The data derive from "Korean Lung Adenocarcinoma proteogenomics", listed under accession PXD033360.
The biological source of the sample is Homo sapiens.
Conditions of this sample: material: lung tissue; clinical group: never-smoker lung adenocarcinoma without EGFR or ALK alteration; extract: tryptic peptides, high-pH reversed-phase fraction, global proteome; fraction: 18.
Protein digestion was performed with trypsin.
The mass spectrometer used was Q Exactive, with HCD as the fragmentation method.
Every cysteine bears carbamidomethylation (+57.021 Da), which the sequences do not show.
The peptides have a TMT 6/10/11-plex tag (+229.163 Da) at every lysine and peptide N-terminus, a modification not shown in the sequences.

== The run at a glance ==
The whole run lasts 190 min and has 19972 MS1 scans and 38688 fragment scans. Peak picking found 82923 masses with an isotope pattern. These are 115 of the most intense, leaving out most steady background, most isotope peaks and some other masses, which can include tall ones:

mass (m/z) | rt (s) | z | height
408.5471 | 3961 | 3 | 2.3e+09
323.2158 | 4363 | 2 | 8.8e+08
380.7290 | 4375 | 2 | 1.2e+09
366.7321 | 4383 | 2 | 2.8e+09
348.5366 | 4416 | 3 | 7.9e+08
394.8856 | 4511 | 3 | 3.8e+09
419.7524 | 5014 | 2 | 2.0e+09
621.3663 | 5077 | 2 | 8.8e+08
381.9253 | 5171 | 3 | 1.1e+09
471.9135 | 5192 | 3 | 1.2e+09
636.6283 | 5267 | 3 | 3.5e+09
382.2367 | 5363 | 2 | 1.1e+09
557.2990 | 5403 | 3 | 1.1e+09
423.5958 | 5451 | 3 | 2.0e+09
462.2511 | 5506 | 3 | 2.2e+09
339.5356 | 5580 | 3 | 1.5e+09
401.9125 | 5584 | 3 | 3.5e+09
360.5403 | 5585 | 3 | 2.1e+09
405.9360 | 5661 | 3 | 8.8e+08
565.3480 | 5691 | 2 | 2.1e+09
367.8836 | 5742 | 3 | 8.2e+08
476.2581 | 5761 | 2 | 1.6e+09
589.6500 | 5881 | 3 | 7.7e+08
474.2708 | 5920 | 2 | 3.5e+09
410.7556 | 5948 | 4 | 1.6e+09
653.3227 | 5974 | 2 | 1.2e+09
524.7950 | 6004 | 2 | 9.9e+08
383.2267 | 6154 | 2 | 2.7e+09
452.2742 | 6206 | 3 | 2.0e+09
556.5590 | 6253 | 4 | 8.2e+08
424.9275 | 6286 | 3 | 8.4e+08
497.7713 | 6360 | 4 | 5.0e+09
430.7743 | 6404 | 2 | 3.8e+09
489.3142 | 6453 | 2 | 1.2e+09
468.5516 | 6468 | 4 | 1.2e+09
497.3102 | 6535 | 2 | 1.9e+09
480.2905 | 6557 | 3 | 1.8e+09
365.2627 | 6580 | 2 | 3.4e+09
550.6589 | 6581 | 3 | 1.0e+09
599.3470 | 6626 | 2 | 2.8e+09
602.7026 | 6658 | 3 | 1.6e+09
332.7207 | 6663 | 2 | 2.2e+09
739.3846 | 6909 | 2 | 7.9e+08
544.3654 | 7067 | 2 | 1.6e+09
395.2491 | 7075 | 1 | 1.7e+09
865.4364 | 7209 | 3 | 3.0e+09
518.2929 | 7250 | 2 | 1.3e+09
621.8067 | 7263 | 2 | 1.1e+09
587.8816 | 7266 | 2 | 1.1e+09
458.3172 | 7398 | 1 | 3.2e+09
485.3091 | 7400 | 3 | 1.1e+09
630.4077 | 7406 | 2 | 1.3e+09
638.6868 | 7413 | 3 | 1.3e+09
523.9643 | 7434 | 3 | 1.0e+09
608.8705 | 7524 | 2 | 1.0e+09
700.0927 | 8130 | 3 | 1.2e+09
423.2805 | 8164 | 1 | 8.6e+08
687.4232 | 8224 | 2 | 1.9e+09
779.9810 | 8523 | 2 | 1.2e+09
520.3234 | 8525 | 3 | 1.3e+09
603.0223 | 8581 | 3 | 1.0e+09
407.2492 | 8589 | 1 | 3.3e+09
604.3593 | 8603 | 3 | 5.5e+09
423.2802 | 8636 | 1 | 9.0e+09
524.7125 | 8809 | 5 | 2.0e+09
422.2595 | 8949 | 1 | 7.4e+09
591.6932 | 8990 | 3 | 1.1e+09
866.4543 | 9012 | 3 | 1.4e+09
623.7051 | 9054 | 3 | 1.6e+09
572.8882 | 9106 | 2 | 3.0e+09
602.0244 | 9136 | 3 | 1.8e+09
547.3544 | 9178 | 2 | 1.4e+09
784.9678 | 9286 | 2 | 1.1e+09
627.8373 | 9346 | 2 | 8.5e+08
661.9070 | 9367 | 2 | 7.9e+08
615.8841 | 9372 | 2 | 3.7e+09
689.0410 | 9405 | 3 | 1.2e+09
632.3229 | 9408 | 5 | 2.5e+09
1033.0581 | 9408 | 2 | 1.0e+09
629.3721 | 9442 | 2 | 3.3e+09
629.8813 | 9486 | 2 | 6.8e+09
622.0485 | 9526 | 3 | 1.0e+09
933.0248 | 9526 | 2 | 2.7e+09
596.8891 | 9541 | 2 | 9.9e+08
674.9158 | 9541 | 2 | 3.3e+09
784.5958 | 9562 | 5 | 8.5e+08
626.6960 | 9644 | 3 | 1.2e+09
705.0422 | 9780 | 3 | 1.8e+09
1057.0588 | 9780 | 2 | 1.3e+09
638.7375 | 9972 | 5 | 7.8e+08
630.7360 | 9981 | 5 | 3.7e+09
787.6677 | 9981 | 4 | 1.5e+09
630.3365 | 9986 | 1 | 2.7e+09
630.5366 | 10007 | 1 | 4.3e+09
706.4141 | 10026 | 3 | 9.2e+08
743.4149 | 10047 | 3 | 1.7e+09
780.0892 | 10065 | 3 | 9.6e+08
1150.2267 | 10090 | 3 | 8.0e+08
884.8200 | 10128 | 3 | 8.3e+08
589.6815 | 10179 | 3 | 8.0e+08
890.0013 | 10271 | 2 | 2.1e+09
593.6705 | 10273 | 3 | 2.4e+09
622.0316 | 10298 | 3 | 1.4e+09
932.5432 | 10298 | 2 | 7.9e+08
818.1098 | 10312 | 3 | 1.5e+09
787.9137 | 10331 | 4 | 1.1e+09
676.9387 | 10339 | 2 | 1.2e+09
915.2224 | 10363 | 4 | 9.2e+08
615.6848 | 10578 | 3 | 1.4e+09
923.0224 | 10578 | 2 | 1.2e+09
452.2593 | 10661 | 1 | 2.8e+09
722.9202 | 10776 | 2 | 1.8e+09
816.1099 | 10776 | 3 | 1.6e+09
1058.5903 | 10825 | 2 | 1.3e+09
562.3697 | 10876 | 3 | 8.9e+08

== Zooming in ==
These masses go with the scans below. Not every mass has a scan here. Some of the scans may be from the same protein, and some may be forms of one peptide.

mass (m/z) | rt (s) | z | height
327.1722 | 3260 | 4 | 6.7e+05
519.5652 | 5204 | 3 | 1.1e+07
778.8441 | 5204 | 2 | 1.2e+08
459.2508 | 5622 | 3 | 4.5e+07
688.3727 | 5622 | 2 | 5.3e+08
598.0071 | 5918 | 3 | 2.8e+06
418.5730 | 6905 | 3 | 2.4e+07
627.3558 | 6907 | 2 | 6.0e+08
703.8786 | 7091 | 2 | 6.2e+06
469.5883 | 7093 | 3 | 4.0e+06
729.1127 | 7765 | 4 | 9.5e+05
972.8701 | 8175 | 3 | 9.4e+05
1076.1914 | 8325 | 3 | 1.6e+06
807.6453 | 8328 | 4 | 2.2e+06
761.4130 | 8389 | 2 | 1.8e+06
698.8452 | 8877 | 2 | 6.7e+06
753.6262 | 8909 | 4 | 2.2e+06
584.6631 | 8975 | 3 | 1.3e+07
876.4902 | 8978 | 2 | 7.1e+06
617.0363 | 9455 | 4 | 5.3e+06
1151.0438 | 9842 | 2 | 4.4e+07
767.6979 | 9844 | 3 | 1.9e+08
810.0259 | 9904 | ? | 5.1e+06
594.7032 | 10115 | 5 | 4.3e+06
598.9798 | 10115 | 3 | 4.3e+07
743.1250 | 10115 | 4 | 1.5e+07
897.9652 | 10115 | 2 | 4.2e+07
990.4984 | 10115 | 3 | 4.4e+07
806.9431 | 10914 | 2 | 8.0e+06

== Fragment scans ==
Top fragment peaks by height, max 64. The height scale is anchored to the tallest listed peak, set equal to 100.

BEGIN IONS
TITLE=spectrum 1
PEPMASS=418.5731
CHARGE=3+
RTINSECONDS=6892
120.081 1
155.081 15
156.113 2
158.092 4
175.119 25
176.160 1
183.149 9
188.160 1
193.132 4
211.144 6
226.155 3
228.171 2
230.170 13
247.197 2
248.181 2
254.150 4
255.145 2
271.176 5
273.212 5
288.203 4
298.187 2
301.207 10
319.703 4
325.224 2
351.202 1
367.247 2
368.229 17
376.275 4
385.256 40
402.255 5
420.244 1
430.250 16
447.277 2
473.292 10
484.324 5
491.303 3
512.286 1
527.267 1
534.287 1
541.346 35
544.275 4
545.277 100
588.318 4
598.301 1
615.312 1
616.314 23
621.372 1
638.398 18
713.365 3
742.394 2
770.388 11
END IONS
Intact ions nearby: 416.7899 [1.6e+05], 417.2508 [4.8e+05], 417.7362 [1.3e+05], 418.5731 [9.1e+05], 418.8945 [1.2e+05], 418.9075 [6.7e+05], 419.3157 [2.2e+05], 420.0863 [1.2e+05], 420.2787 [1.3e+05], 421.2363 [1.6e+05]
Labelled peaks: {"175.119": "y1", "288.203": "y2", "385.256": "y3", "193.132": "y3^2", "484.324": "y4", "541.346": "y5", "271.176": "y5^2", "638.398": "y6", "319.703": "y6^2", "301.207": "b1", "430.250": "b2", "545.277": "b3", "616.314": "b4", "713.365": "b5", "770.388": "b6", "158.092": "y1-17", "367.247": "y3-18", "368.229": "y3-17", "621.372": "y6-17", "527.267": "b3-18", "598.301": "b4-18", "273.212": "a1", "402.255": "a2", "588.318": "a4", "742.394": "a6", "155.081": "int. PG", "183.149": "int. PL-28", "211.144": "int. PL", "254.150": "int. PGV", "351.202": "int. PGVP", "230.170": "tag ion"}
Ranking:
* AEDAPGVPLR: 0.99
Source protein: Mucin-5AC (MUC5AC, P98088)

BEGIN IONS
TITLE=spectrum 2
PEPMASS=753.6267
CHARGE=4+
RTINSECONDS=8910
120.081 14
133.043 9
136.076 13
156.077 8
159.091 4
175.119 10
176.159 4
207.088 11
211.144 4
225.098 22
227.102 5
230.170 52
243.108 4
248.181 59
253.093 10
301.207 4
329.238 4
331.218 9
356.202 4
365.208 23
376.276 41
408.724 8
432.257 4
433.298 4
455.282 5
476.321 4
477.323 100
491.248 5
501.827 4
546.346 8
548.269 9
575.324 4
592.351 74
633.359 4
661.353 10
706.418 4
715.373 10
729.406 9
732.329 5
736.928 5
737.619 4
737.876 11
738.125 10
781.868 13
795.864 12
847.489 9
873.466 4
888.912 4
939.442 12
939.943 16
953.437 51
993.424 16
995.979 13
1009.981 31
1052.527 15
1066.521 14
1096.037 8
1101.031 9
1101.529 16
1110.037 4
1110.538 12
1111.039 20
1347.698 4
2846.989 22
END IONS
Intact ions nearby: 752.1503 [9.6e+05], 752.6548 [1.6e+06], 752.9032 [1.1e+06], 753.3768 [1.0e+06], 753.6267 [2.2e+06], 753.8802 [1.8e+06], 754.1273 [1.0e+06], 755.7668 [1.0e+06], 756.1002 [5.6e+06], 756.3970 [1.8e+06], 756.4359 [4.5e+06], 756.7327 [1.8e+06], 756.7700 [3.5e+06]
Labelled peaks: {"376.276": "y1", "477.323": "y2", "592.351": "y3", "729.406": "y4", "365.208": "y4^2", "408.724": "y5^2", "331.218": "b1", "491.248": "b2", "548.269": "b3", "661.353": "b4", "993.424": "b7", "575.324": "y3-17", "356.202": "y4-18^2", "633.359": "a4", "737.619": "precursor-64^4", "120.081": "immonium F", "133.043": "immonium C(cam)", "230.170": "tag ion", "737.876": "precursor-64^4+i", "738.125": "precursor-64^4+2i"}
Ranking:
* TCGLCGDFNGM[+15.9949]PVVSELLSHN[+0.9840]TK: 0.75
* TCGLCGDFNGMP[+15.9949]VVSELLSHN[+0.9840]TK: 0.15
The peaks do not settle the modification site.
Source protein: Mucin-5AC (MUC5AC, P98088)

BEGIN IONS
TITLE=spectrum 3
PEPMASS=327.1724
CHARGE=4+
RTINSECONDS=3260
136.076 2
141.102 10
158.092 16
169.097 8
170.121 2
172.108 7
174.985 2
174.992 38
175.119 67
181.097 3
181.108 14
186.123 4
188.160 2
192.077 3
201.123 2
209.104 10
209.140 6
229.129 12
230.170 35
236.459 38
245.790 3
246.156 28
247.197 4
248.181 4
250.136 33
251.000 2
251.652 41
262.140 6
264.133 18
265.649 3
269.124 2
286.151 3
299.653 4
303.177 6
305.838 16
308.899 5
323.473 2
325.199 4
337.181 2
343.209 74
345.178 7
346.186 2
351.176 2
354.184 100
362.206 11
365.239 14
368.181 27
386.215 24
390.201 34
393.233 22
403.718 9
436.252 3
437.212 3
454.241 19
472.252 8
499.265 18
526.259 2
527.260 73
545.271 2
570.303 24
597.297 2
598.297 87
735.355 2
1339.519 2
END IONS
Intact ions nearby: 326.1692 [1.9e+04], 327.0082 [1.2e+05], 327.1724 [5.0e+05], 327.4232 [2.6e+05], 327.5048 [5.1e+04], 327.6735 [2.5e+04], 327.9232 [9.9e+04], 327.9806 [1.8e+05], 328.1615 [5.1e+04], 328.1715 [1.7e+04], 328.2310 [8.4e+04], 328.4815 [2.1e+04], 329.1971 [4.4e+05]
Labelled peaks: {"175.119": "y1", "246.156": "y2", "343.209": "y3", "172.108": "y3^2", "472.252": "y4", "390.201": "b1", "527.260": "b2", "264.133": "b2^2", "598.297": "b3", "299.653": "b3^2", "735.355": "b4", "368.181": "b4^2", "245.790": "b4^3", "158.092": "y1-17", "229.129": "y2-17", "325.199": "y3-18", "454.241": "y4-18", "362.206": "a1", "499.265": "a2", "570.303": "a3", "141.102": "int. PA-28", "169.097": "int. PA", "181.108": "int. HA-28", "209.104": "int. HA", "437.212": "int. AHVE", "230.170": "tag ion"}
Ranking:
* CHAHVEPAR: 0.99
Source protein: Mucin-5AC (MUC5AC, P98088)

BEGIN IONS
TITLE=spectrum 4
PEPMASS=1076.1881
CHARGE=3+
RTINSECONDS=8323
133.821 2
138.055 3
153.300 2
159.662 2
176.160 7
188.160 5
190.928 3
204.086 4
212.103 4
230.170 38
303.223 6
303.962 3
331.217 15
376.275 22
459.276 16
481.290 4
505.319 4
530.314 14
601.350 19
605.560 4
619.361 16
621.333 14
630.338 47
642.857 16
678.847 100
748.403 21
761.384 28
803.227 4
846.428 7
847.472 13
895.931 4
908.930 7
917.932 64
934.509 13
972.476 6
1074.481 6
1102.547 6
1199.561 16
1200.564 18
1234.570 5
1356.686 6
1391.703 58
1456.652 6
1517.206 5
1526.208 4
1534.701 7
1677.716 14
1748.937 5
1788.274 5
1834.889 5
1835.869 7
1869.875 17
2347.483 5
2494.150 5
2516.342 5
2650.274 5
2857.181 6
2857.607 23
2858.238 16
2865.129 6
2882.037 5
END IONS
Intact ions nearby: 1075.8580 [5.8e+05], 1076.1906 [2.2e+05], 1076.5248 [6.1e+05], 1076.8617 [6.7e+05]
Labelled peaks: {"376.275": "y1", "505.319": "y2", "619.361": "y3", "748.403": "y4", "847.472": "y5", "934.509": "y6", "1391.703": "y10", "1869.875": "y14", "331.217": "b1", "459.276": "b2", "530.314": "b3", "601.350": "b4", "761.384": "b5", "972.476": "b7", "621.333": "b9^2", "1356.686": "b10", "678.847": "b10^2", "917.932": "b14^2", "908.930": "b14-18^2", "303.223": "a1", "212.103": "int. PN", "481.290": "int. PNIR", "230.170": "tag ion"}
Ranking:
* TQAACPNIRN[+0.9840]SFEDPCSLSVENEK at M+1: 0.90
Source protein: Mucin-5AC (MUC5AC, P98088)

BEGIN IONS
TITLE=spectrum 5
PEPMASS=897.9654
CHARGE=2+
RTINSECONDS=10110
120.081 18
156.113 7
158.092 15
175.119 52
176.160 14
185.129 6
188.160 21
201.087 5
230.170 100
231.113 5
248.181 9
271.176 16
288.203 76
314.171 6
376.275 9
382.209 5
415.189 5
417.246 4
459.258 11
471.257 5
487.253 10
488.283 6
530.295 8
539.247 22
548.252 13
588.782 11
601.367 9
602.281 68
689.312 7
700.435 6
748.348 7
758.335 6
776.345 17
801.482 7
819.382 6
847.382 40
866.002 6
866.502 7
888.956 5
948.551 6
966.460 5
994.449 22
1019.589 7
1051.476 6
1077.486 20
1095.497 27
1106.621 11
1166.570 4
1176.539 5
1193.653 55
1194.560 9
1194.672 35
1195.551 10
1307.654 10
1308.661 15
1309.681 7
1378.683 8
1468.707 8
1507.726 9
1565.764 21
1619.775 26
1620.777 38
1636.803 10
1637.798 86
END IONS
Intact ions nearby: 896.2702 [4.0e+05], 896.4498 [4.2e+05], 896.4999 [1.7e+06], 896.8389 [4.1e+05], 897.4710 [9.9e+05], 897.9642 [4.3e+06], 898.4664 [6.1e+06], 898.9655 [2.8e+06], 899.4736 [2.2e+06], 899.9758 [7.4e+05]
Labelled peaks: {"175.119": "y1", "288.203": "y2", "417.246": "y3", "488.283": "y4", "601.367": "y5", "700.435": "y6", "801.482": "y7", "948.551": "y8", "1019.589": "y9", "1106.621": "y10", "1193.653": "y11", "1468.707": "y13", "487.253": "b2", "602.281": "b3", "689.312": "b4", "776.345": "b5", "847.382": "b6", "994.449": "b7", "1095.497": "b8", "1194.560": "b9", "1307.654": "b10", "1378.683": "b11", "1507.726": "b12", "158.092": "y1-17", "271.176": "y2-17", "471.257": "y4-17", "758.335": "b5-18", "1077.486": "b8-18", "459.258": "a2", "748.348": "a5", "819.382": "a6", "966.460": "a7", "1166.570": "a9", "888.956": "precursor-18^2", "185.129": "int. LA", "201.087": "int. AE", "314.171": "int. LAE", "120.081": "immonium F", "230.170": "tag ion", "1308.661": "b10+i"}
Ranking:
* PCDSSAFTVLAELR: 0.99
Source protein: Mucin-5AC (MUC5AC, P98088)

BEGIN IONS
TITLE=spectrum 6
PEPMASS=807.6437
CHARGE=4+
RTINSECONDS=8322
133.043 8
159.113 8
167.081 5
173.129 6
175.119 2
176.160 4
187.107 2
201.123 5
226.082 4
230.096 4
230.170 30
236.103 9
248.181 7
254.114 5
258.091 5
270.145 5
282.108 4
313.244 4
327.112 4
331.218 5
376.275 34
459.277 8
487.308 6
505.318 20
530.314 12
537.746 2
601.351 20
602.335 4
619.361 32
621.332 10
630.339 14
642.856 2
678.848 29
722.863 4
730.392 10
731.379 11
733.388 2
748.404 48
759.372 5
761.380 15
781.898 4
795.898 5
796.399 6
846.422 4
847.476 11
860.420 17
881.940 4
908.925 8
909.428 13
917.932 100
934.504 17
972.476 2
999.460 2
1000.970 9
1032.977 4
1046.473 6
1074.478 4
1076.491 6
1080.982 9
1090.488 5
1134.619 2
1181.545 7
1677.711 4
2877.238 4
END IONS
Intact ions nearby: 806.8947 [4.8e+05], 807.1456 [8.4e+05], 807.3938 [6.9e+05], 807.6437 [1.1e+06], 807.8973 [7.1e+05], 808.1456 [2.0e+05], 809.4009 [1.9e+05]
Labelled peaks: {"376.275": "y1", "505.318": "y2", "619.361": "y3", "748.404": "y4", "847.476": "y5", "934.504": "y6", "1134.619": "y8", "331.218": "b1", "459.277": "b2", "530.314": "b3", "601.351": "b4", "761.380": "b5", "972.476": "b7", "621.332": "b9^2", "678.848": "b10^2", "795.898": "b12^2", "860.420": "b13^2", "917.932": "b14^2", "1046.473": "b16^2", "487.308": "y2-18", "602.335": "y3-17", "730.392": "y4-18", "731.379": "y4-17", "908.925": "b14-18^2", "909.428": "b14-17^2", "1080.982": "b17-18^2", "1181.545": "b19-17^2", "733.388": "a5", "159.113": "int. SV-28", "173.129": "int. SL-28", "187.107": "int. SV", "201.123": "int. SL", "230.096": "int. CP-28", "258.091": "int. CP", "133.043": "immonium C(cam)", "230.170": "tag ion", "796.399": "b12^2+i"}
Ranking:
* TQAACPNIRN[+0.9840]SFEDPCSLSVENEK at M+2: 0.90
Source protein: Mucin-5AC (MUC5AC, P98088)

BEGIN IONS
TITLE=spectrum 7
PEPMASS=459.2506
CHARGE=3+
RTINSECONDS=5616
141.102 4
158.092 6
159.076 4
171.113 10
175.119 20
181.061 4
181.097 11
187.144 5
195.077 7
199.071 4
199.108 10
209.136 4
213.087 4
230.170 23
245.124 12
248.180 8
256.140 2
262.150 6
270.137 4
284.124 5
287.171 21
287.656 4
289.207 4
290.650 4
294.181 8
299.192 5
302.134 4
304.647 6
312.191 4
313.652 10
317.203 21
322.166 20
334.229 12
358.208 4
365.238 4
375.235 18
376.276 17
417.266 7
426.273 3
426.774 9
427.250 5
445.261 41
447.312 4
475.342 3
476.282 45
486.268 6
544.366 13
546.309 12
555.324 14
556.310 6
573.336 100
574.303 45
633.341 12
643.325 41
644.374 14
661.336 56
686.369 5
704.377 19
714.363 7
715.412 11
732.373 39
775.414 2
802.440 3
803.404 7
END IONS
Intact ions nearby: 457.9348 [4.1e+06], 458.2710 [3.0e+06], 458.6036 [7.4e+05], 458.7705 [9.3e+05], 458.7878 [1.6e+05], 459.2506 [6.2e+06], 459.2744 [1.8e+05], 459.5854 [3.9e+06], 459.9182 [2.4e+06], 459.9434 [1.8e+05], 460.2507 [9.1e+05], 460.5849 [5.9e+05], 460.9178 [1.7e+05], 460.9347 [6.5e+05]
Labelled peaks: {"175.119": "y1", "262.150": "y2", "375.235": "y3", "476.282": "y4", "573.336": "y5", "287.171": "y5^2", "644.374": "y6", "715.412": "y7", "358.208": "y7^2", "802.440": "y8", "317.203": "b1", "445.261": "b2", "574.303": "b3", "661.336": "b4", "732.373": "b5", "803.404": "b6", "158.092": "y1-17", "245.124": "y2-17", "555.324": "y5-18", "556.310": "y5-17", "427.250": "b2-18", "643.325": "b4-18", "714.363": "b5-18", "289.207": "a1", "417.266": "a2", "546.309": "a3", "633.341": "a4", "704.377": "a5", "775.414": "a6", "159.076": "int. SA", "171.113": "int. PT-28", "181.097": "int. PT-18", "199.108": "int. PT", "294.181": "int. PTL-18", "312.191": "int. PTL", "230.170": "tag ion"}
Ranking:
* SQESAAPTLSR: 0.99
Source protein: Mucin-5AC (MUC5AC, P98088)

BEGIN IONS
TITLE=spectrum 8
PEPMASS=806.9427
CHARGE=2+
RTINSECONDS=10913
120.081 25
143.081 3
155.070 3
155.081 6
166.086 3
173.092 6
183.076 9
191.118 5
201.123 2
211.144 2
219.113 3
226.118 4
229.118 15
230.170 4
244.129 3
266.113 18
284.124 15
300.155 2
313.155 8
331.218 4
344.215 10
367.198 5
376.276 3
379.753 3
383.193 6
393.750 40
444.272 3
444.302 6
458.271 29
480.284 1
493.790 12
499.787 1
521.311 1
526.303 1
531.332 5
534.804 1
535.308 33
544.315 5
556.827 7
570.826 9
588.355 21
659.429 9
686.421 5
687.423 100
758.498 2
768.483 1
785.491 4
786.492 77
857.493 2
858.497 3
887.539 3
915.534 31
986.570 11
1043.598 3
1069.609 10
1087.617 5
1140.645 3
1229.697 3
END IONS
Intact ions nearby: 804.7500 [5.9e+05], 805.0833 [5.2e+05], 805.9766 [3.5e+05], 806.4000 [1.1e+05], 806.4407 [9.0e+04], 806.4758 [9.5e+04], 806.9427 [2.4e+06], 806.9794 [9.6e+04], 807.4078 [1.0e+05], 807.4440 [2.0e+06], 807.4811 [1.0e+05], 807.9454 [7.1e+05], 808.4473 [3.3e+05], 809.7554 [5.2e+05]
Labelled peaks: {"166.086": "y1", "313.155": "y2", "331.218": "b1", "444.302": "b2", "531.332": "b3", "588.355": "b4", "687.423": "b5", "786.492": "b6", "915.534": "b7", "986.570": "b8", "1087.617": "b9", "1229.697": "b11", "768.483": "b6-18", "1069.609": "b9-18", "1140.645": "b10-18", "659.429": "a5", "758.498": "a6", "887.539": "a7", "143.081": "int. AA", "155.081": "int. AT-18", "173.092": "int. AT", "191.118": "int. AF-28", "201.123": "int. LS", "219.113": "int. AF", "226.118": "int. SGV-18", "229.118": "int. VE", "244.129": "int. SGV", "300.155": "int. VEA", "120.081": "immonium F", "230.170": "tag ion"}
Ranking:
* TLSGVVEATAAAFF: 0.99
Source protein: Mucin-5AC (MUC5AC, P98088)

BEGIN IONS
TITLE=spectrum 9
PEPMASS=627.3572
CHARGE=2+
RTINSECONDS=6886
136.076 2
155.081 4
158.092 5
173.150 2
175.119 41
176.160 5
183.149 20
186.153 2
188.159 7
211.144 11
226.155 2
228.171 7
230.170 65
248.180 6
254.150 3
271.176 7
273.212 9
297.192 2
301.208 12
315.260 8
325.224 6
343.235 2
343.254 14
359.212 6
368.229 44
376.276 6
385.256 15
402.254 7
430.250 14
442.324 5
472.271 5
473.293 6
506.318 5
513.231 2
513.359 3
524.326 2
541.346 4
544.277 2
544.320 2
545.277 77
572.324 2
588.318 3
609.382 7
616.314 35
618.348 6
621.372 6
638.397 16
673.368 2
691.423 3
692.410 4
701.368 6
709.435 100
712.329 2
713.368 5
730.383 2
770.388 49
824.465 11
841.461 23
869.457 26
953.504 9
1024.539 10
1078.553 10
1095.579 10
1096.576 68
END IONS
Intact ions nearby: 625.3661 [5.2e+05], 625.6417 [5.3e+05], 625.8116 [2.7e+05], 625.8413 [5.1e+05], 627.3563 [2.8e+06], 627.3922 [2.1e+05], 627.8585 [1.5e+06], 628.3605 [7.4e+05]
The same neutral mass as scan 1, at another charge and at about the same time. Shared peaks include that scan's b4, b5, b6, y1, y3, y5, y5^2 and y6.
Labelled peaks: {"175.119": "y1", "385.256": "y3", "541.346": "y5", "271.176": "y5^2", "638.397": "y6", "709.435": "y7", "824.465": "y8", "953.504": "y9", "301.208": "b1", "430.250": "b2", "545.277": "b3", "616.314": "b4", "713.368": "b5", "770.388": "b6", "869.457": "b7", "158.092": "y1-17", "368.229": "y3-17", "621.372": "y6-17", "692.410": "y7-17", "273.212": "a1", "402.254": "a2", "588.318": "a4", "841.461": "a7", "618.348": "precursor-18^2", "155.081": "int. PG", "183.149": "int. PL-28", "211.144": "int. PL", "254.150": "int. PGV", "230.170": "tag ion"}
Ranking:
* AEDAPGVPLR: 0.99
Source protein: Mucin-5AC (MUC5AC, P98088)

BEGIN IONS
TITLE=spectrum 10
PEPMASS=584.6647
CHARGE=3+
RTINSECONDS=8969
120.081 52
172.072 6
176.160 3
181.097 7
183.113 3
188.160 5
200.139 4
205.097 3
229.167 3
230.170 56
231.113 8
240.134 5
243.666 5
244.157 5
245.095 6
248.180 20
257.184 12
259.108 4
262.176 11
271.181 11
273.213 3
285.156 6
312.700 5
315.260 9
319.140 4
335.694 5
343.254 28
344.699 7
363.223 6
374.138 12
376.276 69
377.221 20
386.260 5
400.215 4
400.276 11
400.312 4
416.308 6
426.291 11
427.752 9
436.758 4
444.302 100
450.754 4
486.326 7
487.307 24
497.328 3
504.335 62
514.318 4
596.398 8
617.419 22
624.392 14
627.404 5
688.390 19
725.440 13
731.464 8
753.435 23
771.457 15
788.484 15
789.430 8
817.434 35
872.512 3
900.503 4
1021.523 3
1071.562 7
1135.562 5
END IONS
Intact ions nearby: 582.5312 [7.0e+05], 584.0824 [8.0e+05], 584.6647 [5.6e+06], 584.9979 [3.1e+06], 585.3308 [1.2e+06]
Labelled peaks: {"376.276": "y1", "504.335": "y2", "617.419": "y3", "731.464": "y4", "788.484": "y5", "343.254": "b1", "444.302": "b2", "688.390": "b4", "817.434": "b5", "1021.523": "b7", "1135.562": "b8", "486.326": "y2-18", "487.307": "y2-17", "244.157": "y2-17^2", "771.457": "y5-17", "426.291": "b2-18", "624.392": "b4-64", "753.435": "b5-64", "900.503": "b6-64", "1071.562": "b8-64", "315.260": "a1", "416.308": "a2", "172.072": "int. GN", "205.097": "int. FG", "245.095": "int. PM[+15.9949]", "285.156": "int. GNL", "319.140": "int. FGN", "374.138": "int. PM[+15.9949]E", "120.081": "immonium F", "230.170": "tag ion"}
Ranking:
* LTPM[+15.9949]EFGNLQK: 0.99
Source protein: Mucin-5AC (MUC5AC, P98088)

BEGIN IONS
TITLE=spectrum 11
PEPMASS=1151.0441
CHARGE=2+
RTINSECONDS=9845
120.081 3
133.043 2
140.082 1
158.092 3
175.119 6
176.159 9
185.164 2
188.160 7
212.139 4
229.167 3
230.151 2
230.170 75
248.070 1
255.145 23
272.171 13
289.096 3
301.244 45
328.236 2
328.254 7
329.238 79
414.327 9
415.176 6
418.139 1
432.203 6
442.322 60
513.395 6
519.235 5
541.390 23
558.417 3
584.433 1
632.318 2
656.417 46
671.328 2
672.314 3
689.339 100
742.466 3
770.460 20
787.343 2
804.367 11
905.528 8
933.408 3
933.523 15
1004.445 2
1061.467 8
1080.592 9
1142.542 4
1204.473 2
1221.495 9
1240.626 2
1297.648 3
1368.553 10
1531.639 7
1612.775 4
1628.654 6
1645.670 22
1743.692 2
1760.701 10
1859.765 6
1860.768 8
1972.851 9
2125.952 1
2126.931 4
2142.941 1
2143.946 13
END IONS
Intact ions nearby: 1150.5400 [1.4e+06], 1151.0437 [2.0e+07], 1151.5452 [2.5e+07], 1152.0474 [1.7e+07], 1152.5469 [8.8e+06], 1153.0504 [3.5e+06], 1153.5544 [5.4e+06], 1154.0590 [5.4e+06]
Labelled peaks: {"175.119": "y1", "272.171": "y2", "432.203": "y3", "519.235": "y4", "632.318": "y5", "689.339": "y6", "804.367": "y7", "933.408": "y8", "1004.445": "y9", "1061.467": "y10", "1221.495": "y11", "1531.639": "y13", "1645.670": "y14", "1760.701": "y15", "1859.765": "y16", "1972.851": "y17", "329.238": "b1", "442.322": "b2", "541.390": "b3", "656.417": "b4", "770.460": "b5", "933.523": "b6", "1080.592": "b7", "1240.626": "b8", "1297.648": "b9", "158.092": "y1-17", "255.145": "y2-17", "415.176": "y3-17", "671.328": "y6-18", "672.314": "y6-17", "787.343": "y7-17", "1204.473": "y11-17", "1628.654": "y14-17", "301.244": "a1", "414.327": "a2", "513.395": "a3", "742.466": "a5", "905.528": "a6", "1142.542": "precursor-17^2", "248.070": "int. SC", "289.096": "int. CGA", "418.139": "int. CGAE", "120.081": "immonium F", "133.043": "immonium C(cam)", "230.170": "tag ion", "1860.768": "y16+i"}
Ranking:
* VLVDNYFCGAEDGLSCPR: 0.99
Source protein: Mucin-5AC (MUC5AC, P98088)

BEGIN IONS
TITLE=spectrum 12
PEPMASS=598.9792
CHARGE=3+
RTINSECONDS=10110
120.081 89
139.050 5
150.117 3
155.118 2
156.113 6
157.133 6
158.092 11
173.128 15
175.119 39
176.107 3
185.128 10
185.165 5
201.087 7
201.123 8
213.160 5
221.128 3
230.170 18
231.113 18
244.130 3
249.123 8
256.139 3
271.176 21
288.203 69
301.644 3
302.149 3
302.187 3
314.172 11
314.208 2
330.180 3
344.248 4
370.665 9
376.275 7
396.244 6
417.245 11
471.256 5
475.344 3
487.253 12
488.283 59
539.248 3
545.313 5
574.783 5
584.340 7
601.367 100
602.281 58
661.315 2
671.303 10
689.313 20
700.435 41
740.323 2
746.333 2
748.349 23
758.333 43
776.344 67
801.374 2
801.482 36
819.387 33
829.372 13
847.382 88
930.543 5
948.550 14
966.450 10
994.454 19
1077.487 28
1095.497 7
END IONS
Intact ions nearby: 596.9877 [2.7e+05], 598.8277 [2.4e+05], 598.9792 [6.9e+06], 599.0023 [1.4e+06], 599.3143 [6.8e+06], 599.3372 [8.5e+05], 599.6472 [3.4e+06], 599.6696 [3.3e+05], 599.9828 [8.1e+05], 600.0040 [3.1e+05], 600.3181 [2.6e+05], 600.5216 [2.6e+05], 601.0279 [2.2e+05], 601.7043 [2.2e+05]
The same neutral mass as scan 5, at another charge and at about the same time. The peaks in common include that scan's y1, y2, y3, y4, y5, y6, y7 and y8.
Labelled peaks: {"175.119": "y1", "288.203": "y2", "417.245": "y3", "488.283": "y4", "601.367": "y5", "700.435": "y6", "801.482": "y7", "948.550": "y8", "487.253": "b2", "602.281": "b3", "689.313": "b4", "776.344": "b5", "847.382": "b6", "994.454": "b7", "1095.497": "b8", "158.092": "y1-17", "271.176": "y2-17", "471.256": "y4-17", "584.340": "y5-17", "930.543": "y8-18", "671.303": "b4-18", "758.333": "b5-18", "829.372": "b6-18", "1077.487": "b8-18", "661.315": "a4", "748.349": "a5", "819.387": "a6", "966.450": "a7", "157.133": "int. LA-28", "173.128": "int. TV-28", "185.128": "int. LA", "185.165": "int. VL-28", "201.087": "int. AE", "201.123": "int. TV", "213.160": "int. VL", "221.128": "int. FT-28", "231.113": "int. FT-18", "249.123": "int. FT", "314.172": "int. LAE", "314.208": "int. TVL", "120.081": "immonium F", "230.170": "tag ion"}
Ranking:
* PCDSSAFTVLAELR: 0.99
Source protein: Mucin-5AC (MUC5AC, P98088)

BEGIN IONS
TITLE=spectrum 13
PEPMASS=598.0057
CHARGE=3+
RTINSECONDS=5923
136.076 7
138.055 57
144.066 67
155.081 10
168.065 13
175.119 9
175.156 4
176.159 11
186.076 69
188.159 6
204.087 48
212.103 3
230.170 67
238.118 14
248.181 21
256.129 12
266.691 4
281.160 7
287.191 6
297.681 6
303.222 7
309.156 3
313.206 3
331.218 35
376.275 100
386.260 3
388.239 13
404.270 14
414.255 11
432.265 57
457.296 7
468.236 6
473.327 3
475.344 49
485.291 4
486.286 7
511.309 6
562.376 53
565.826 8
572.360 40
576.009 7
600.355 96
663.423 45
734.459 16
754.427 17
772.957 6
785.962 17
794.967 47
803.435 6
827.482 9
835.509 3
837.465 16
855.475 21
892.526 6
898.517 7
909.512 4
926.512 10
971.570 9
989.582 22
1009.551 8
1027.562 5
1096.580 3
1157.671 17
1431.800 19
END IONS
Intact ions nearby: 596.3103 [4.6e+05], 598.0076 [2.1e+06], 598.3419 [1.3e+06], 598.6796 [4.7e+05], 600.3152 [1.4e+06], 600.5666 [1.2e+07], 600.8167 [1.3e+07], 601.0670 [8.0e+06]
Labelled peaks: {"376.275": "y1", "475.344": "y2", "562.376": "y3", "663.423": "y4", "734.459": "y5", "835.509": "y6", "892.526": "y7", "989.582": "y8", "1157.671": "y10", "331.218": "b1", "432.265": "b2", "600.355": "b4", "754.427": "b6", "855.475": "b7", "926.512": "b8", "1027.562": "b9", "971.570": "y8-18", "486.286": "y8-18^2", "414.255": "b2-18", "511.309": "b3-18", "837.465": "b7-18", "1009.551": "b9-18", "1096.580": "b10-18", "303.222": "a1", "404.270": "a2", "572.360": "a4", "827.482": "a7", "898.517": "a8", "138.055": "ox HexNAc fragment", "144.066": "ox HexNAc fragment", "168.065": "ox HexNAc-2H2O", "186.076": "ox HexNAc-H2O", "204.087": "ox HexNAc", "794.967": "Y0^2", "155.081": "int. PG", "238.118": "int. PGT-18", "256.129": "int. PGT", "230.170": "tag ion"}
Ranking:
* TTPAPGTATSVK + O-linked sugar of composition HexNAc1 (+203.079 Da) (site open): 0.90
Source protein: Mucin-5AC (MUC5AC, P98088)

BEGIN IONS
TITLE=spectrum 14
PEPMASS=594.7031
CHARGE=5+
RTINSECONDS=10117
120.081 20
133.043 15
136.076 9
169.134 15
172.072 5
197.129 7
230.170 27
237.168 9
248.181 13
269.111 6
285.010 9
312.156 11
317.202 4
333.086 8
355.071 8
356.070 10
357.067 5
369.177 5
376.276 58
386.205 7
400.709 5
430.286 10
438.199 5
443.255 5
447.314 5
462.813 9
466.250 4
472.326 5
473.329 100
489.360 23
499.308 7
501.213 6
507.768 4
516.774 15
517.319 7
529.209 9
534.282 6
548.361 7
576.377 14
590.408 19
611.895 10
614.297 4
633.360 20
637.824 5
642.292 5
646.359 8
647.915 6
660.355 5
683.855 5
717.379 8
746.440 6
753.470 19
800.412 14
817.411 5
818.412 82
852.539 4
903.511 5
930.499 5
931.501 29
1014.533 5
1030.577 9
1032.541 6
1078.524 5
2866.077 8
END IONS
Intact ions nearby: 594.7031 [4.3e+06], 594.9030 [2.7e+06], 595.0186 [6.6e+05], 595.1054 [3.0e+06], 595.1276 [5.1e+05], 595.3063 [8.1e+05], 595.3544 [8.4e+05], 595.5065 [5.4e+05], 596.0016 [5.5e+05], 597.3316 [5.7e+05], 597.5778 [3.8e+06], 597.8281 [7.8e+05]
Labelled peaks: {"376.276": "y1", "473.329": "y2", "237.168": "y2^2", "633.360": "y3", "746.440": "y4", "1078.524": "y7", "637.824": "y9^2", "317.202": "b1", "430.286": "b2", "517.319": "b3", "646.359": "b4", "818.412": "b6", "931.501": "b7", "1032.541": "b8", "499.308": "b3-18", "1014.533": "b8-18", "169.134": "int. PV-28", "197.129": "int. PV", "312.156": "int. PVD", "333.086": "int. DGC", "369.177": "int. PVDG", "529.209": "int. PVDGC", "642.292": "int. PVDGCI", "120.081": "immonium F", "133.043": "immonium C(cam)", "230.170": "tag ion"}
Ranking:
* SLSEGDITCSVGFIPVDGCICPK: 0.99
Source protein: Mucin-5AC (MUC5AC, P98088)

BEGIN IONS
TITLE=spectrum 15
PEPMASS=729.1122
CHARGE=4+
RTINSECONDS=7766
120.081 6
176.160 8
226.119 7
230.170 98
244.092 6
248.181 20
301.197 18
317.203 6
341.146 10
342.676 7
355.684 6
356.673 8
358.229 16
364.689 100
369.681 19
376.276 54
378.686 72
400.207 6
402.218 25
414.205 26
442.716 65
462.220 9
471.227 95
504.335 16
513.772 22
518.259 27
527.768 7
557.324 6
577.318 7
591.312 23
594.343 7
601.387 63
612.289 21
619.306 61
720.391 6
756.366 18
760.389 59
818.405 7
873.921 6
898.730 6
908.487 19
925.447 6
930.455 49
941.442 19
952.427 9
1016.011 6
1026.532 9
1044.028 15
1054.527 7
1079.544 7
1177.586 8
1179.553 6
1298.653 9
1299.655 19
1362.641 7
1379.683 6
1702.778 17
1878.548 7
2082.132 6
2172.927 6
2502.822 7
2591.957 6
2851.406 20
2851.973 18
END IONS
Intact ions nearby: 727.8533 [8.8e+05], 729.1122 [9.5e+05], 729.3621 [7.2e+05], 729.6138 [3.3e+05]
Labelled peaks: {"376.276": "y1", "504.335": "y2", "601.387": "y3", "301.197": "y3^2", "908.487": "y5", "1177.586": "y8", "760.389": "y10^2", "930.455": "y13^2", "1044.028": "y16^2", "1079.544": "y17^2", "358.229": "b1", "518.259": "b2", "619.306": "b3", "756.366": "b4", "378.686": "b4^2", "414.205": "b5^2", "442.716": "b6^2", "941.442": "b7", "471.227": "b7^2", "1054.527": "b8", "527.768": "b8^2", "369.681": "b4-18^2", "462.220": "b7-18^2", "591.312": "a3", "1026.532": "a8", "226.119": "int. PQ", "244.092": "int. QD", "341.146": "int. PQD", "400.207": "int. WRG", "120.081": "immonium F", "230.170": "tag ion"}
Ranking:
* QCTHAGGLPQDWRGPDFCPQK: 0.99
Source protein: Mucin-5AC (MUC5AC, P98088)

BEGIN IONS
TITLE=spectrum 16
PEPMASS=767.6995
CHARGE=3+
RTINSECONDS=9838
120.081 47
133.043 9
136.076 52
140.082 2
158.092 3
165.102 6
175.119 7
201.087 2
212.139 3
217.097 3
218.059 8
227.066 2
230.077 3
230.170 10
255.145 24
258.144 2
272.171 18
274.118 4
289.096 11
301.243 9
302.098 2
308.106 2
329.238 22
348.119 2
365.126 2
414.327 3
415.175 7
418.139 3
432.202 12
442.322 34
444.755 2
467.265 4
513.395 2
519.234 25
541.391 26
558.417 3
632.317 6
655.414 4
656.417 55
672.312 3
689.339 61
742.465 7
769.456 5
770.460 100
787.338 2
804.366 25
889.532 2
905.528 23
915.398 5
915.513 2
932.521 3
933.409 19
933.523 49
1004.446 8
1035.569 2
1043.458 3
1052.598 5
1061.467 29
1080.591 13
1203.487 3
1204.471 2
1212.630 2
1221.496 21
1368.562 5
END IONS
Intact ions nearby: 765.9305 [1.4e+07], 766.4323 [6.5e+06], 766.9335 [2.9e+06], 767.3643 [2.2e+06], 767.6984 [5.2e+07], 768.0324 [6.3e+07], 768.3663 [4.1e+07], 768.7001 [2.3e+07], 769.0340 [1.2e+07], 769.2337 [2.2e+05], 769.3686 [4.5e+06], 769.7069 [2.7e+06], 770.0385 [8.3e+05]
Same neutral mass as scan 11, in a different charge state and at about the same time. The peaks in common include that scan's y4, y5, y6, y7, y8, y9, y10 and y11.
Labelled peaks: {"175.119": "y1", "272.171": "y2", "432.202": "y3", "519.234": "y4", "632.317": "y5", "689.339": "y6", "804.366": "y7", "933.409": "y8", "1004.446": "y9", "1061.467": "y10", "1221.496": "y11", "1368.562": "y12", "329.238": "b1", "442.322": "b2", "541.391": "b3", "656.417": "b4", "770.460": "b5", "933.523": "b6", "1080.591": "b7", "158.092": "y1-17", "255.145": "y2-17", "415.175": "y3-17", "672.312": "y6-17", "787.338": "y7-17", "915.398": "y8-18", "1043.458": "y10-18", "1203.487": "y11-18", "1204.471": "y11-17", "915.513": "b6-18", "301.243": "a1", "414.327": "a2", "513.395": "a3", "742.465": "a5", "905.528": "a6", "1052.598": "a7", "201.087": "int. AE", "218.059": "int. CG", "230.077": "int. DN", "258.144": "int. GLS", "289.096": "int. CGA", "302.098": "int. EDG", "308.106": "int. FC", "365.126": "int. FCG", "418.139": "int. CGAE", "120.081": "immonium F", "133.043": "immonium C(cam)", "136.076": "immonium Y", "230.170": "tag ion"}
Ranking:
* VLVDNYFCGAEDGLSCPR: 0.99
Source protein: Mucin-5AC (MUC5AC, P98088)

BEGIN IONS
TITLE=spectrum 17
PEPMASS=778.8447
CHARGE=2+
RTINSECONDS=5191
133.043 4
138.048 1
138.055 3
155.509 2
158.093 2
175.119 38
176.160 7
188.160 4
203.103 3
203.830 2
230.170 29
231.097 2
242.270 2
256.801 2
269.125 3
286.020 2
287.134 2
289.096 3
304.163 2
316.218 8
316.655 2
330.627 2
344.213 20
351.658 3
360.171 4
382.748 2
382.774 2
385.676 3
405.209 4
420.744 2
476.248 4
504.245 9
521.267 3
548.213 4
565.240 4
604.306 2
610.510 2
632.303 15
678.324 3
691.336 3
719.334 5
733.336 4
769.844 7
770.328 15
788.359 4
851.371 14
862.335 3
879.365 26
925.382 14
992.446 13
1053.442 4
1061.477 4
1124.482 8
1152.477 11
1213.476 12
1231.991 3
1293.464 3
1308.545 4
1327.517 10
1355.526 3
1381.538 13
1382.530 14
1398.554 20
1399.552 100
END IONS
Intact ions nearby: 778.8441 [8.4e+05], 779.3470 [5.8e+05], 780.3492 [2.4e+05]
Labelled peaks: {"175.119": "y1", "304.163": "y2", "405.209": "y3", "565.240": "y4", "678.324": "y5", "925.382": "y7", "1053.442": "y8", "1213.476": "y9", "344.213": "b1", "504.245": "b2", "632.303": "b3", "719.334": "b4", "879.365": "b5", "992.446": "b6", "1152.477": "b7", "158.093": "y1-17", "287.134": "y2-17", "548.213": "y4-17", "862.335": "b5-17", "316.218": "a1", "476.248": "a2", "604.306": "a3", "691.336": "a4", "851.371": "a5", "1124.482": "a7", "769.844": "precursor-18^2", "770.328": "precursor-17^2", "203.103": "int. TE-28", "231.097": "int. TE", "289.096": "int. CQ", "133.043": "immonium C(cam)", "230.170": "tag ion"}
Ranking:
* NCQSCLCTER: 0.99
Source protein: Mucin-5AC (MUC5AC, P98088)

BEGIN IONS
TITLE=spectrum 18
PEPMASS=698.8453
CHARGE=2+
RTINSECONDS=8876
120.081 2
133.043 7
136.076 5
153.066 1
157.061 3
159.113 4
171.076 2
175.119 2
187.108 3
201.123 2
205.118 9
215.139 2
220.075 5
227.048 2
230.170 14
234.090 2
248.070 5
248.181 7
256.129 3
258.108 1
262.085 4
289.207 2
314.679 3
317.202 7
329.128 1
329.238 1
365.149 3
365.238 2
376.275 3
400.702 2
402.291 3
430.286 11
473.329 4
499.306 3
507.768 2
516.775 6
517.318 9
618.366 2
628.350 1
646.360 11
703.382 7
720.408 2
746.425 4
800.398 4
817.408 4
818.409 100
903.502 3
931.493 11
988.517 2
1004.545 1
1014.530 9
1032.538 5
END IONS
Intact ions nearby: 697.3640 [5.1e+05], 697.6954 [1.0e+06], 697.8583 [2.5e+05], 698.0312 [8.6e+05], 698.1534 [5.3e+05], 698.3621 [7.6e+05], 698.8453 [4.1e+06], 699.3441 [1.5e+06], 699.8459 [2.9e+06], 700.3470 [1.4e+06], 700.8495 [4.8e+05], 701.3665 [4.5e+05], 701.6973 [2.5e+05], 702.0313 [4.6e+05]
Compared with scan 14, this peptide measures about 1572.80 Da lighter. The peaks in common include scan 14's b1, b2, b3, b4, b6, b7 and b8.
Labelled peaks: {"205.118": "y2", "365.149": "y3", "317.202": "b1", "430.286": "b2", "517.318": "b3", "646.360": "b4", "703.382": "b5", "818.409": "b6", "931.493": "b7", "1032.538": "b8", "187.108": "y2-18", "499.306": "b3-18", "628.350": "b4-18", "800.398": "b6-18", "1014.530": "b8-18", "289.207": "a1", "402.291": "a2", "618.366": "a4", "903.502": "a7", "1004.545": "a8", "201.123": "int. LS", "215.139": "int. IT", "220.075": "int. CS-28", "234.090": "int. TC-28", "248.070": "int. CS", "262.085": "int. TC", "133.043": "immonium C(cam)", "230.170": "tag ion"}
Ranking:
* SLSEGDITCSV: 0.99
Source protein: Mucin-5AC (MUC5AC, P98088)

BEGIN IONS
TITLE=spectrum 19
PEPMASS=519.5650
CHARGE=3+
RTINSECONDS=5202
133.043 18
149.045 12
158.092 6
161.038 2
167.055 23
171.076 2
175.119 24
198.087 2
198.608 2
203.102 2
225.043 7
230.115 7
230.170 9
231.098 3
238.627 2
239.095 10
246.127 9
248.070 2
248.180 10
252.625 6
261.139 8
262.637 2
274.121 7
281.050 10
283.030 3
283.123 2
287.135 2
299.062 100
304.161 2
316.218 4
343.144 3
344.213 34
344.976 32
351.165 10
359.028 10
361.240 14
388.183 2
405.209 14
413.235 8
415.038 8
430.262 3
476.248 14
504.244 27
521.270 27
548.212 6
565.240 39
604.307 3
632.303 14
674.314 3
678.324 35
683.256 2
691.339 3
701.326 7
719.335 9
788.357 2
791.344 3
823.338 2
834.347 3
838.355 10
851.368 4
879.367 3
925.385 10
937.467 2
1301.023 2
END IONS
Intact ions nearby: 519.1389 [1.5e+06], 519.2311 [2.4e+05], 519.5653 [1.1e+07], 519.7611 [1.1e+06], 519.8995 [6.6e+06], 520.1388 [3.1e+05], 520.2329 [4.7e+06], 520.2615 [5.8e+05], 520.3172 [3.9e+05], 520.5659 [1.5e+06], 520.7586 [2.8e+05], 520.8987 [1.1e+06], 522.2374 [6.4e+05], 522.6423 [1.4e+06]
The same neutral mass as scan 17, in a different charge state and at about the same time. The peaks in common include scan 17's b4, b5, y1, y2, y3, y4, y5 and y7.
Labelled peaks: {"175.119": "y1", "304.161": "y2", "405.209": "y3", "565.240": "y4", "283.123": "y4^2", "678.324": "y5", "838.355": "y6", "925.385": "y7", "344.213": "b1", "504.244": "b2", "632.303": "b3", "719.335": "b4", "879.367": "b5", "158.092": "y1-17", "287.135": "y2-17", "388.183": "y3-17", "548.212": "y4-17", "274.121": "y4-18^2", "701.326": "b4-18", "316.218": "a1", "476.248": "a2", "604.307": "a3", "691.339": "a4", "851.368": "a5", "203.102": "int. TE-28", "231.098": "int. TE", "248.070": "int. SC", "133.043": "immonium C(cam)", "230.170": "tag ion"}
Ranking:
* NCQSCLCTER: 0.99
Source protein: Mucin-5AC (MUC5AC, P98088)

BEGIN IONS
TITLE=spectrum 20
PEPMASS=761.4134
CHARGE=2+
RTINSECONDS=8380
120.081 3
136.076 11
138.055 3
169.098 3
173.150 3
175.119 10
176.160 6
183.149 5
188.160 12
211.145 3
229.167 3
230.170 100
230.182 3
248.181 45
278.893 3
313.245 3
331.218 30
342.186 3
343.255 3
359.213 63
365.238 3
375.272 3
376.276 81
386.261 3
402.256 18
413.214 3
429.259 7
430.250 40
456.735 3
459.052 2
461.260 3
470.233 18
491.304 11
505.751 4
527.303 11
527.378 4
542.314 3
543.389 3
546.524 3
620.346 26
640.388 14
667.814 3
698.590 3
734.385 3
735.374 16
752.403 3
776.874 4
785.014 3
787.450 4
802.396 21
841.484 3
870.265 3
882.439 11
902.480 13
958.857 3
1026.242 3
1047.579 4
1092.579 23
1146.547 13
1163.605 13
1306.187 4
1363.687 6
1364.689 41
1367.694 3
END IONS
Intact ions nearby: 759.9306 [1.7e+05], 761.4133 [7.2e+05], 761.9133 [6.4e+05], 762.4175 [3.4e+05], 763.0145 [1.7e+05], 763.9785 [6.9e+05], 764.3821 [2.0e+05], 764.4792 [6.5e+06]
Labelled peaks: {"376.276": "y1", "491.304": "y2", "620.346": "y3", "735.374": "y4", "882.439": "y5", "1092.579": "y7", "1163.605": "y8", "359.213": "b1", "430.250": "b2", "527.303": "b3", "640.388": "b4", "787.450": "b5", "902.480": "b6", "1146.547": "b8", "331.218": "a1", "402.256": "a2", "752.403": "precursor-18^2", "169.098": "int. AP", "183.149": "int. PI-28", "211.145": "int. PI", "120.081": "immonium F", "230.170": "tag ion"}
Ranking:
* EAPIFDEDK: 0.99
Source protein: Mucin-5AC (MUC5AC, P98088)

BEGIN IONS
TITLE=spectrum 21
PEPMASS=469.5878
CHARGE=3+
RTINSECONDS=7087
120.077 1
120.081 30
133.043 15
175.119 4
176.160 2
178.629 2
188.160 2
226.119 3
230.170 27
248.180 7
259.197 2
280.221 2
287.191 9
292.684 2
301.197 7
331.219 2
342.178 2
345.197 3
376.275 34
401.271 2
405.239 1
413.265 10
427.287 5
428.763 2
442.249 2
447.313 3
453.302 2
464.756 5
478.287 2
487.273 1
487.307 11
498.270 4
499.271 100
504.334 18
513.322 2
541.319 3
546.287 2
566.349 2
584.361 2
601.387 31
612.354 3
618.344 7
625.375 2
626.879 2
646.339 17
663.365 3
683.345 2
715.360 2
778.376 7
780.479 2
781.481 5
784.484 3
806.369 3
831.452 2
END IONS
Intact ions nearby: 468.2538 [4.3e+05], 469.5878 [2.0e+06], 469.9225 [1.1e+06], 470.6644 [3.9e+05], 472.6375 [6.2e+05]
Compared with scan 15, the neutral mass is about 1506.68 Da lighter. Recurring here: scan 15's y1, y2, y3 and y3^2.
Labelled peaks: {"376.275": "y1", "504.334": "y2", "601.387": "y3", "301.197": "y3^2", "287.191": "b1", "499.271": "b3", "646.339": "b4", "806.369": "b5", "487.307": "y2-17", "584.361": "y3-17", "292.684": "y3-17^2", "259.197": "a1", "618.344": "a4", "778.376": "a5", "226.119": "int. PQ", "120.081": "immonium F", "133.043": "immonium C(cam)", "230.170": "tag ion"}
Ranking:
* GPDFCPQK: 0.99
Source protein: Mucin-5AC (MUC5AC, P98088)

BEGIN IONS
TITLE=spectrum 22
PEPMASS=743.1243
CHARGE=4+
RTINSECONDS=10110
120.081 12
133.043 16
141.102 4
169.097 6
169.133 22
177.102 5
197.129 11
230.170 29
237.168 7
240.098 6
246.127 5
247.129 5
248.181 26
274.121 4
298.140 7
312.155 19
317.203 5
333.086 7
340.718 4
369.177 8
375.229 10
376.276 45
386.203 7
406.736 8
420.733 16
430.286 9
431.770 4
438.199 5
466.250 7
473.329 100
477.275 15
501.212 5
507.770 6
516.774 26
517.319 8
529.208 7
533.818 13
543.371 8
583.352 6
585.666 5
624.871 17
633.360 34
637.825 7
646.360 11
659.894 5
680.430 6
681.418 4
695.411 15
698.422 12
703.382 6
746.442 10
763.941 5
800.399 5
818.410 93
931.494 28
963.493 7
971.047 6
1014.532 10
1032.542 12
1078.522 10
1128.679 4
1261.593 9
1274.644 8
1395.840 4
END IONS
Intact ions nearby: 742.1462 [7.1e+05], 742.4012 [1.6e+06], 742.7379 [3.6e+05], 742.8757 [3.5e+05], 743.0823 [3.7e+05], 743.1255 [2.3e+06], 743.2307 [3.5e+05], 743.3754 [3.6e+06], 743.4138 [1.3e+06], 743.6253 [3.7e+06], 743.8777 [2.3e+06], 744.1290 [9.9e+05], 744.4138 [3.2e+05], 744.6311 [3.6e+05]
Same neutral mass as scan 14, in a different charge state and at about the same time. The peaks in common include scan 14's b8, y1, y2, y2^2, y3, y4, y7 and y9^2.
Labelled peaks: {"376.276": "y1", "473.329": "y2", "237.168": "y2^2", "633.360": "y3", "746.442": "y4", "963.493": "y6", "1078.522": "y7", "1274.644": "y9", "637.825": "y9^2", "317.203": "b1", "430.286": "b2", "517.319": "b3", "646.360": "b4", "703.382": "b5", "818.410": "b6", "931.494": "b7", "1032.542": "b8", "800.399": "b6-18", "1014.532": "b8-18", "1261.593": "b10-18", "169.133": "int. PV-28", "197.129": "int. PV", "246.127": "int. CI-28", "274.121": "int. CI", "312.155": "int. PVD", "333.086": "int. DGC", "369.177": "int. PVDG", "529.208": "int. PVDGC", "120.081": "immonium F", "133.043": "immonium C(cam)", "230.170": "tag ion"}
Ranking:
* SLSEGDITCSVGFIPVDGCICPK: 0.99
Source protein: Mucin-5AC (MUC5AC, P98088)

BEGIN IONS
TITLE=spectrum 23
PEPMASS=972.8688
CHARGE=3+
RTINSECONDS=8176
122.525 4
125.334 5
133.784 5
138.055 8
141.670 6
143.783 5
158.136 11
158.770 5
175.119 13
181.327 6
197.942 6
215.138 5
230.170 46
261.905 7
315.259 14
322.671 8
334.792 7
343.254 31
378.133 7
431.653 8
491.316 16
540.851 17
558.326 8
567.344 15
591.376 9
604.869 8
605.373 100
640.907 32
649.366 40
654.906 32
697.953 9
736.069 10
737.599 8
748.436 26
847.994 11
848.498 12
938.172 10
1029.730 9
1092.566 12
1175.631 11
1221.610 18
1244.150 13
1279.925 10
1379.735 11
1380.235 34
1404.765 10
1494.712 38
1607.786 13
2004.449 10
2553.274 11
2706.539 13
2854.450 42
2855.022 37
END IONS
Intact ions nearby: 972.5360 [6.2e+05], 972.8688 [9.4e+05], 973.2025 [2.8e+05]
Labelled peaks: {"175.119": "y1", "649.366": "y5", "748.436": "y6", "1092.566": "y9", "1221.610": "y10", "1494.712": "y13", "1607.786": "y14", "343.254": "b1", "567.344": "b3", "491.316": "b5^2", "540.851": "b6^2", "605.373": "b7^2", "654.906": "b8^2", "847.994": "b12^2", "315.259": "a1", "215.138": "int. TI", "230.170": "tag ion", "848.498": "b12^2+i"}
Ranking:
* LSHGKVEVIGTDESQEVPYTIR at M+1: 0.99
Source protein: Mucin-5AC (MUC5AC, P98088)

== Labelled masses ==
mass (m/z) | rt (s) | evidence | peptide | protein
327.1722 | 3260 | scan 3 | CHAHVEPAR | MUC5AC
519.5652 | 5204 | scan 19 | NCQSCLCTER | MUC5AC
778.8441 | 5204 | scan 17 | NCQSCLCTER | MUC5AC
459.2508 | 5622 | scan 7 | SQESAAPTLSR | MUC5AC
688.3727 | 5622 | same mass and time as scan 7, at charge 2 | SQESAAPTLSR | MUC5AC
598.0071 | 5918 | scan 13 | TTPAPGTATSVK with O-linked sugar of composition HexNAc1 (+203.079 Da); the site is not settled | MUC5AC
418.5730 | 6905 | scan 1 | AEDAPGVPLR | MUC5AC
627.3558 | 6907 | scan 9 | AEDAPGVPLR | MUC5AC
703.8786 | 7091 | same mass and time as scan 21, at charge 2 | GPDFCPQK | MUC5AC
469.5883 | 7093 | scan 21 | GPDFCPQK | MUC5AC
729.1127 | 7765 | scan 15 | QCTHAGGLPQDWRGPDFCPQK | MUC5AC
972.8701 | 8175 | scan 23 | LSHGKVEVIGTDESQEVPYTIR at M+1 | MUC5AC
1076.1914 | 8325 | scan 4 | TQAACPNIRN[+0.9840]SFEDPCSLSVENEK at M+1 | MUC5AC
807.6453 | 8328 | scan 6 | TQAACPNIRN[+0.9840]SFEDPCSLSVENEK at M+2 | MUC5AC
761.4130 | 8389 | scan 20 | EAPIFDEDK | MUC5AC
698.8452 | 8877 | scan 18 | SLSEGDITCSV | MUC5AC
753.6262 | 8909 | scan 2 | TCGLCGDFNGM[+15.9949]PVVSELLSHN[+0.9840]TK (site uncertain) | MUC5AC
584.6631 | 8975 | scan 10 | LTPM[+15.9949]EFGNLQK | MUC5AC
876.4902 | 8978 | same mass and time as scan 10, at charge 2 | LTPM[+15.9949]EFGNLQK | MUC5AC
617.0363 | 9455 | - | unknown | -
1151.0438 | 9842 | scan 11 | VLVDNYFCGAEDGLSCPR | MUC5AC
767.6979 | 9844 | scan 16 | VLVDNYFCGAEDGLSCPR | MUC5AC
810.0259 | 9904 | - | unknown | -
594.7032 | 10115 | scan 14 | SLSEGDITCSVGFIPVDGCICPK | MUC5AC
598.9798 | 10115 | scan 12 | PCDSSAFTVLAELR | MUC5AC
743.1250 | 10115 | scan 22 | SLSEGDITCSVGFIPVDGCICPK | MUC5AC
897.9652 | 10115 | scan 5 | PCDSSAFTVLAELR | MUC5AC
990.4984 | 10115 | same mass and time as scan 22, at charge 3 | SLSEGDITCSVGFIPVDGCICPK | MUC5AC
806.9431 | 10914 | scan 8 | TLSGVVEATAAAFF | MUC5AC

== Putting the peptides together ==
- Scans 1, 2, 3, 4, 5, 6, 7, 8, 9, 10, 11, 12, 13, 14, 15, 16, 17, 18, 19, 20, 21, 22 and 23: 17 peptides of Mucin-5AC (MUC5AC, P98088). These scans cover residues 125-135, 207-240, 317-337, 463-476, 584-597, 602-625, 723-745, 975-996, 1106-1114, 1213-1221, 1255-1264, 1431-1440, 1523-1534 and 4960-4977 of its 5654 residues.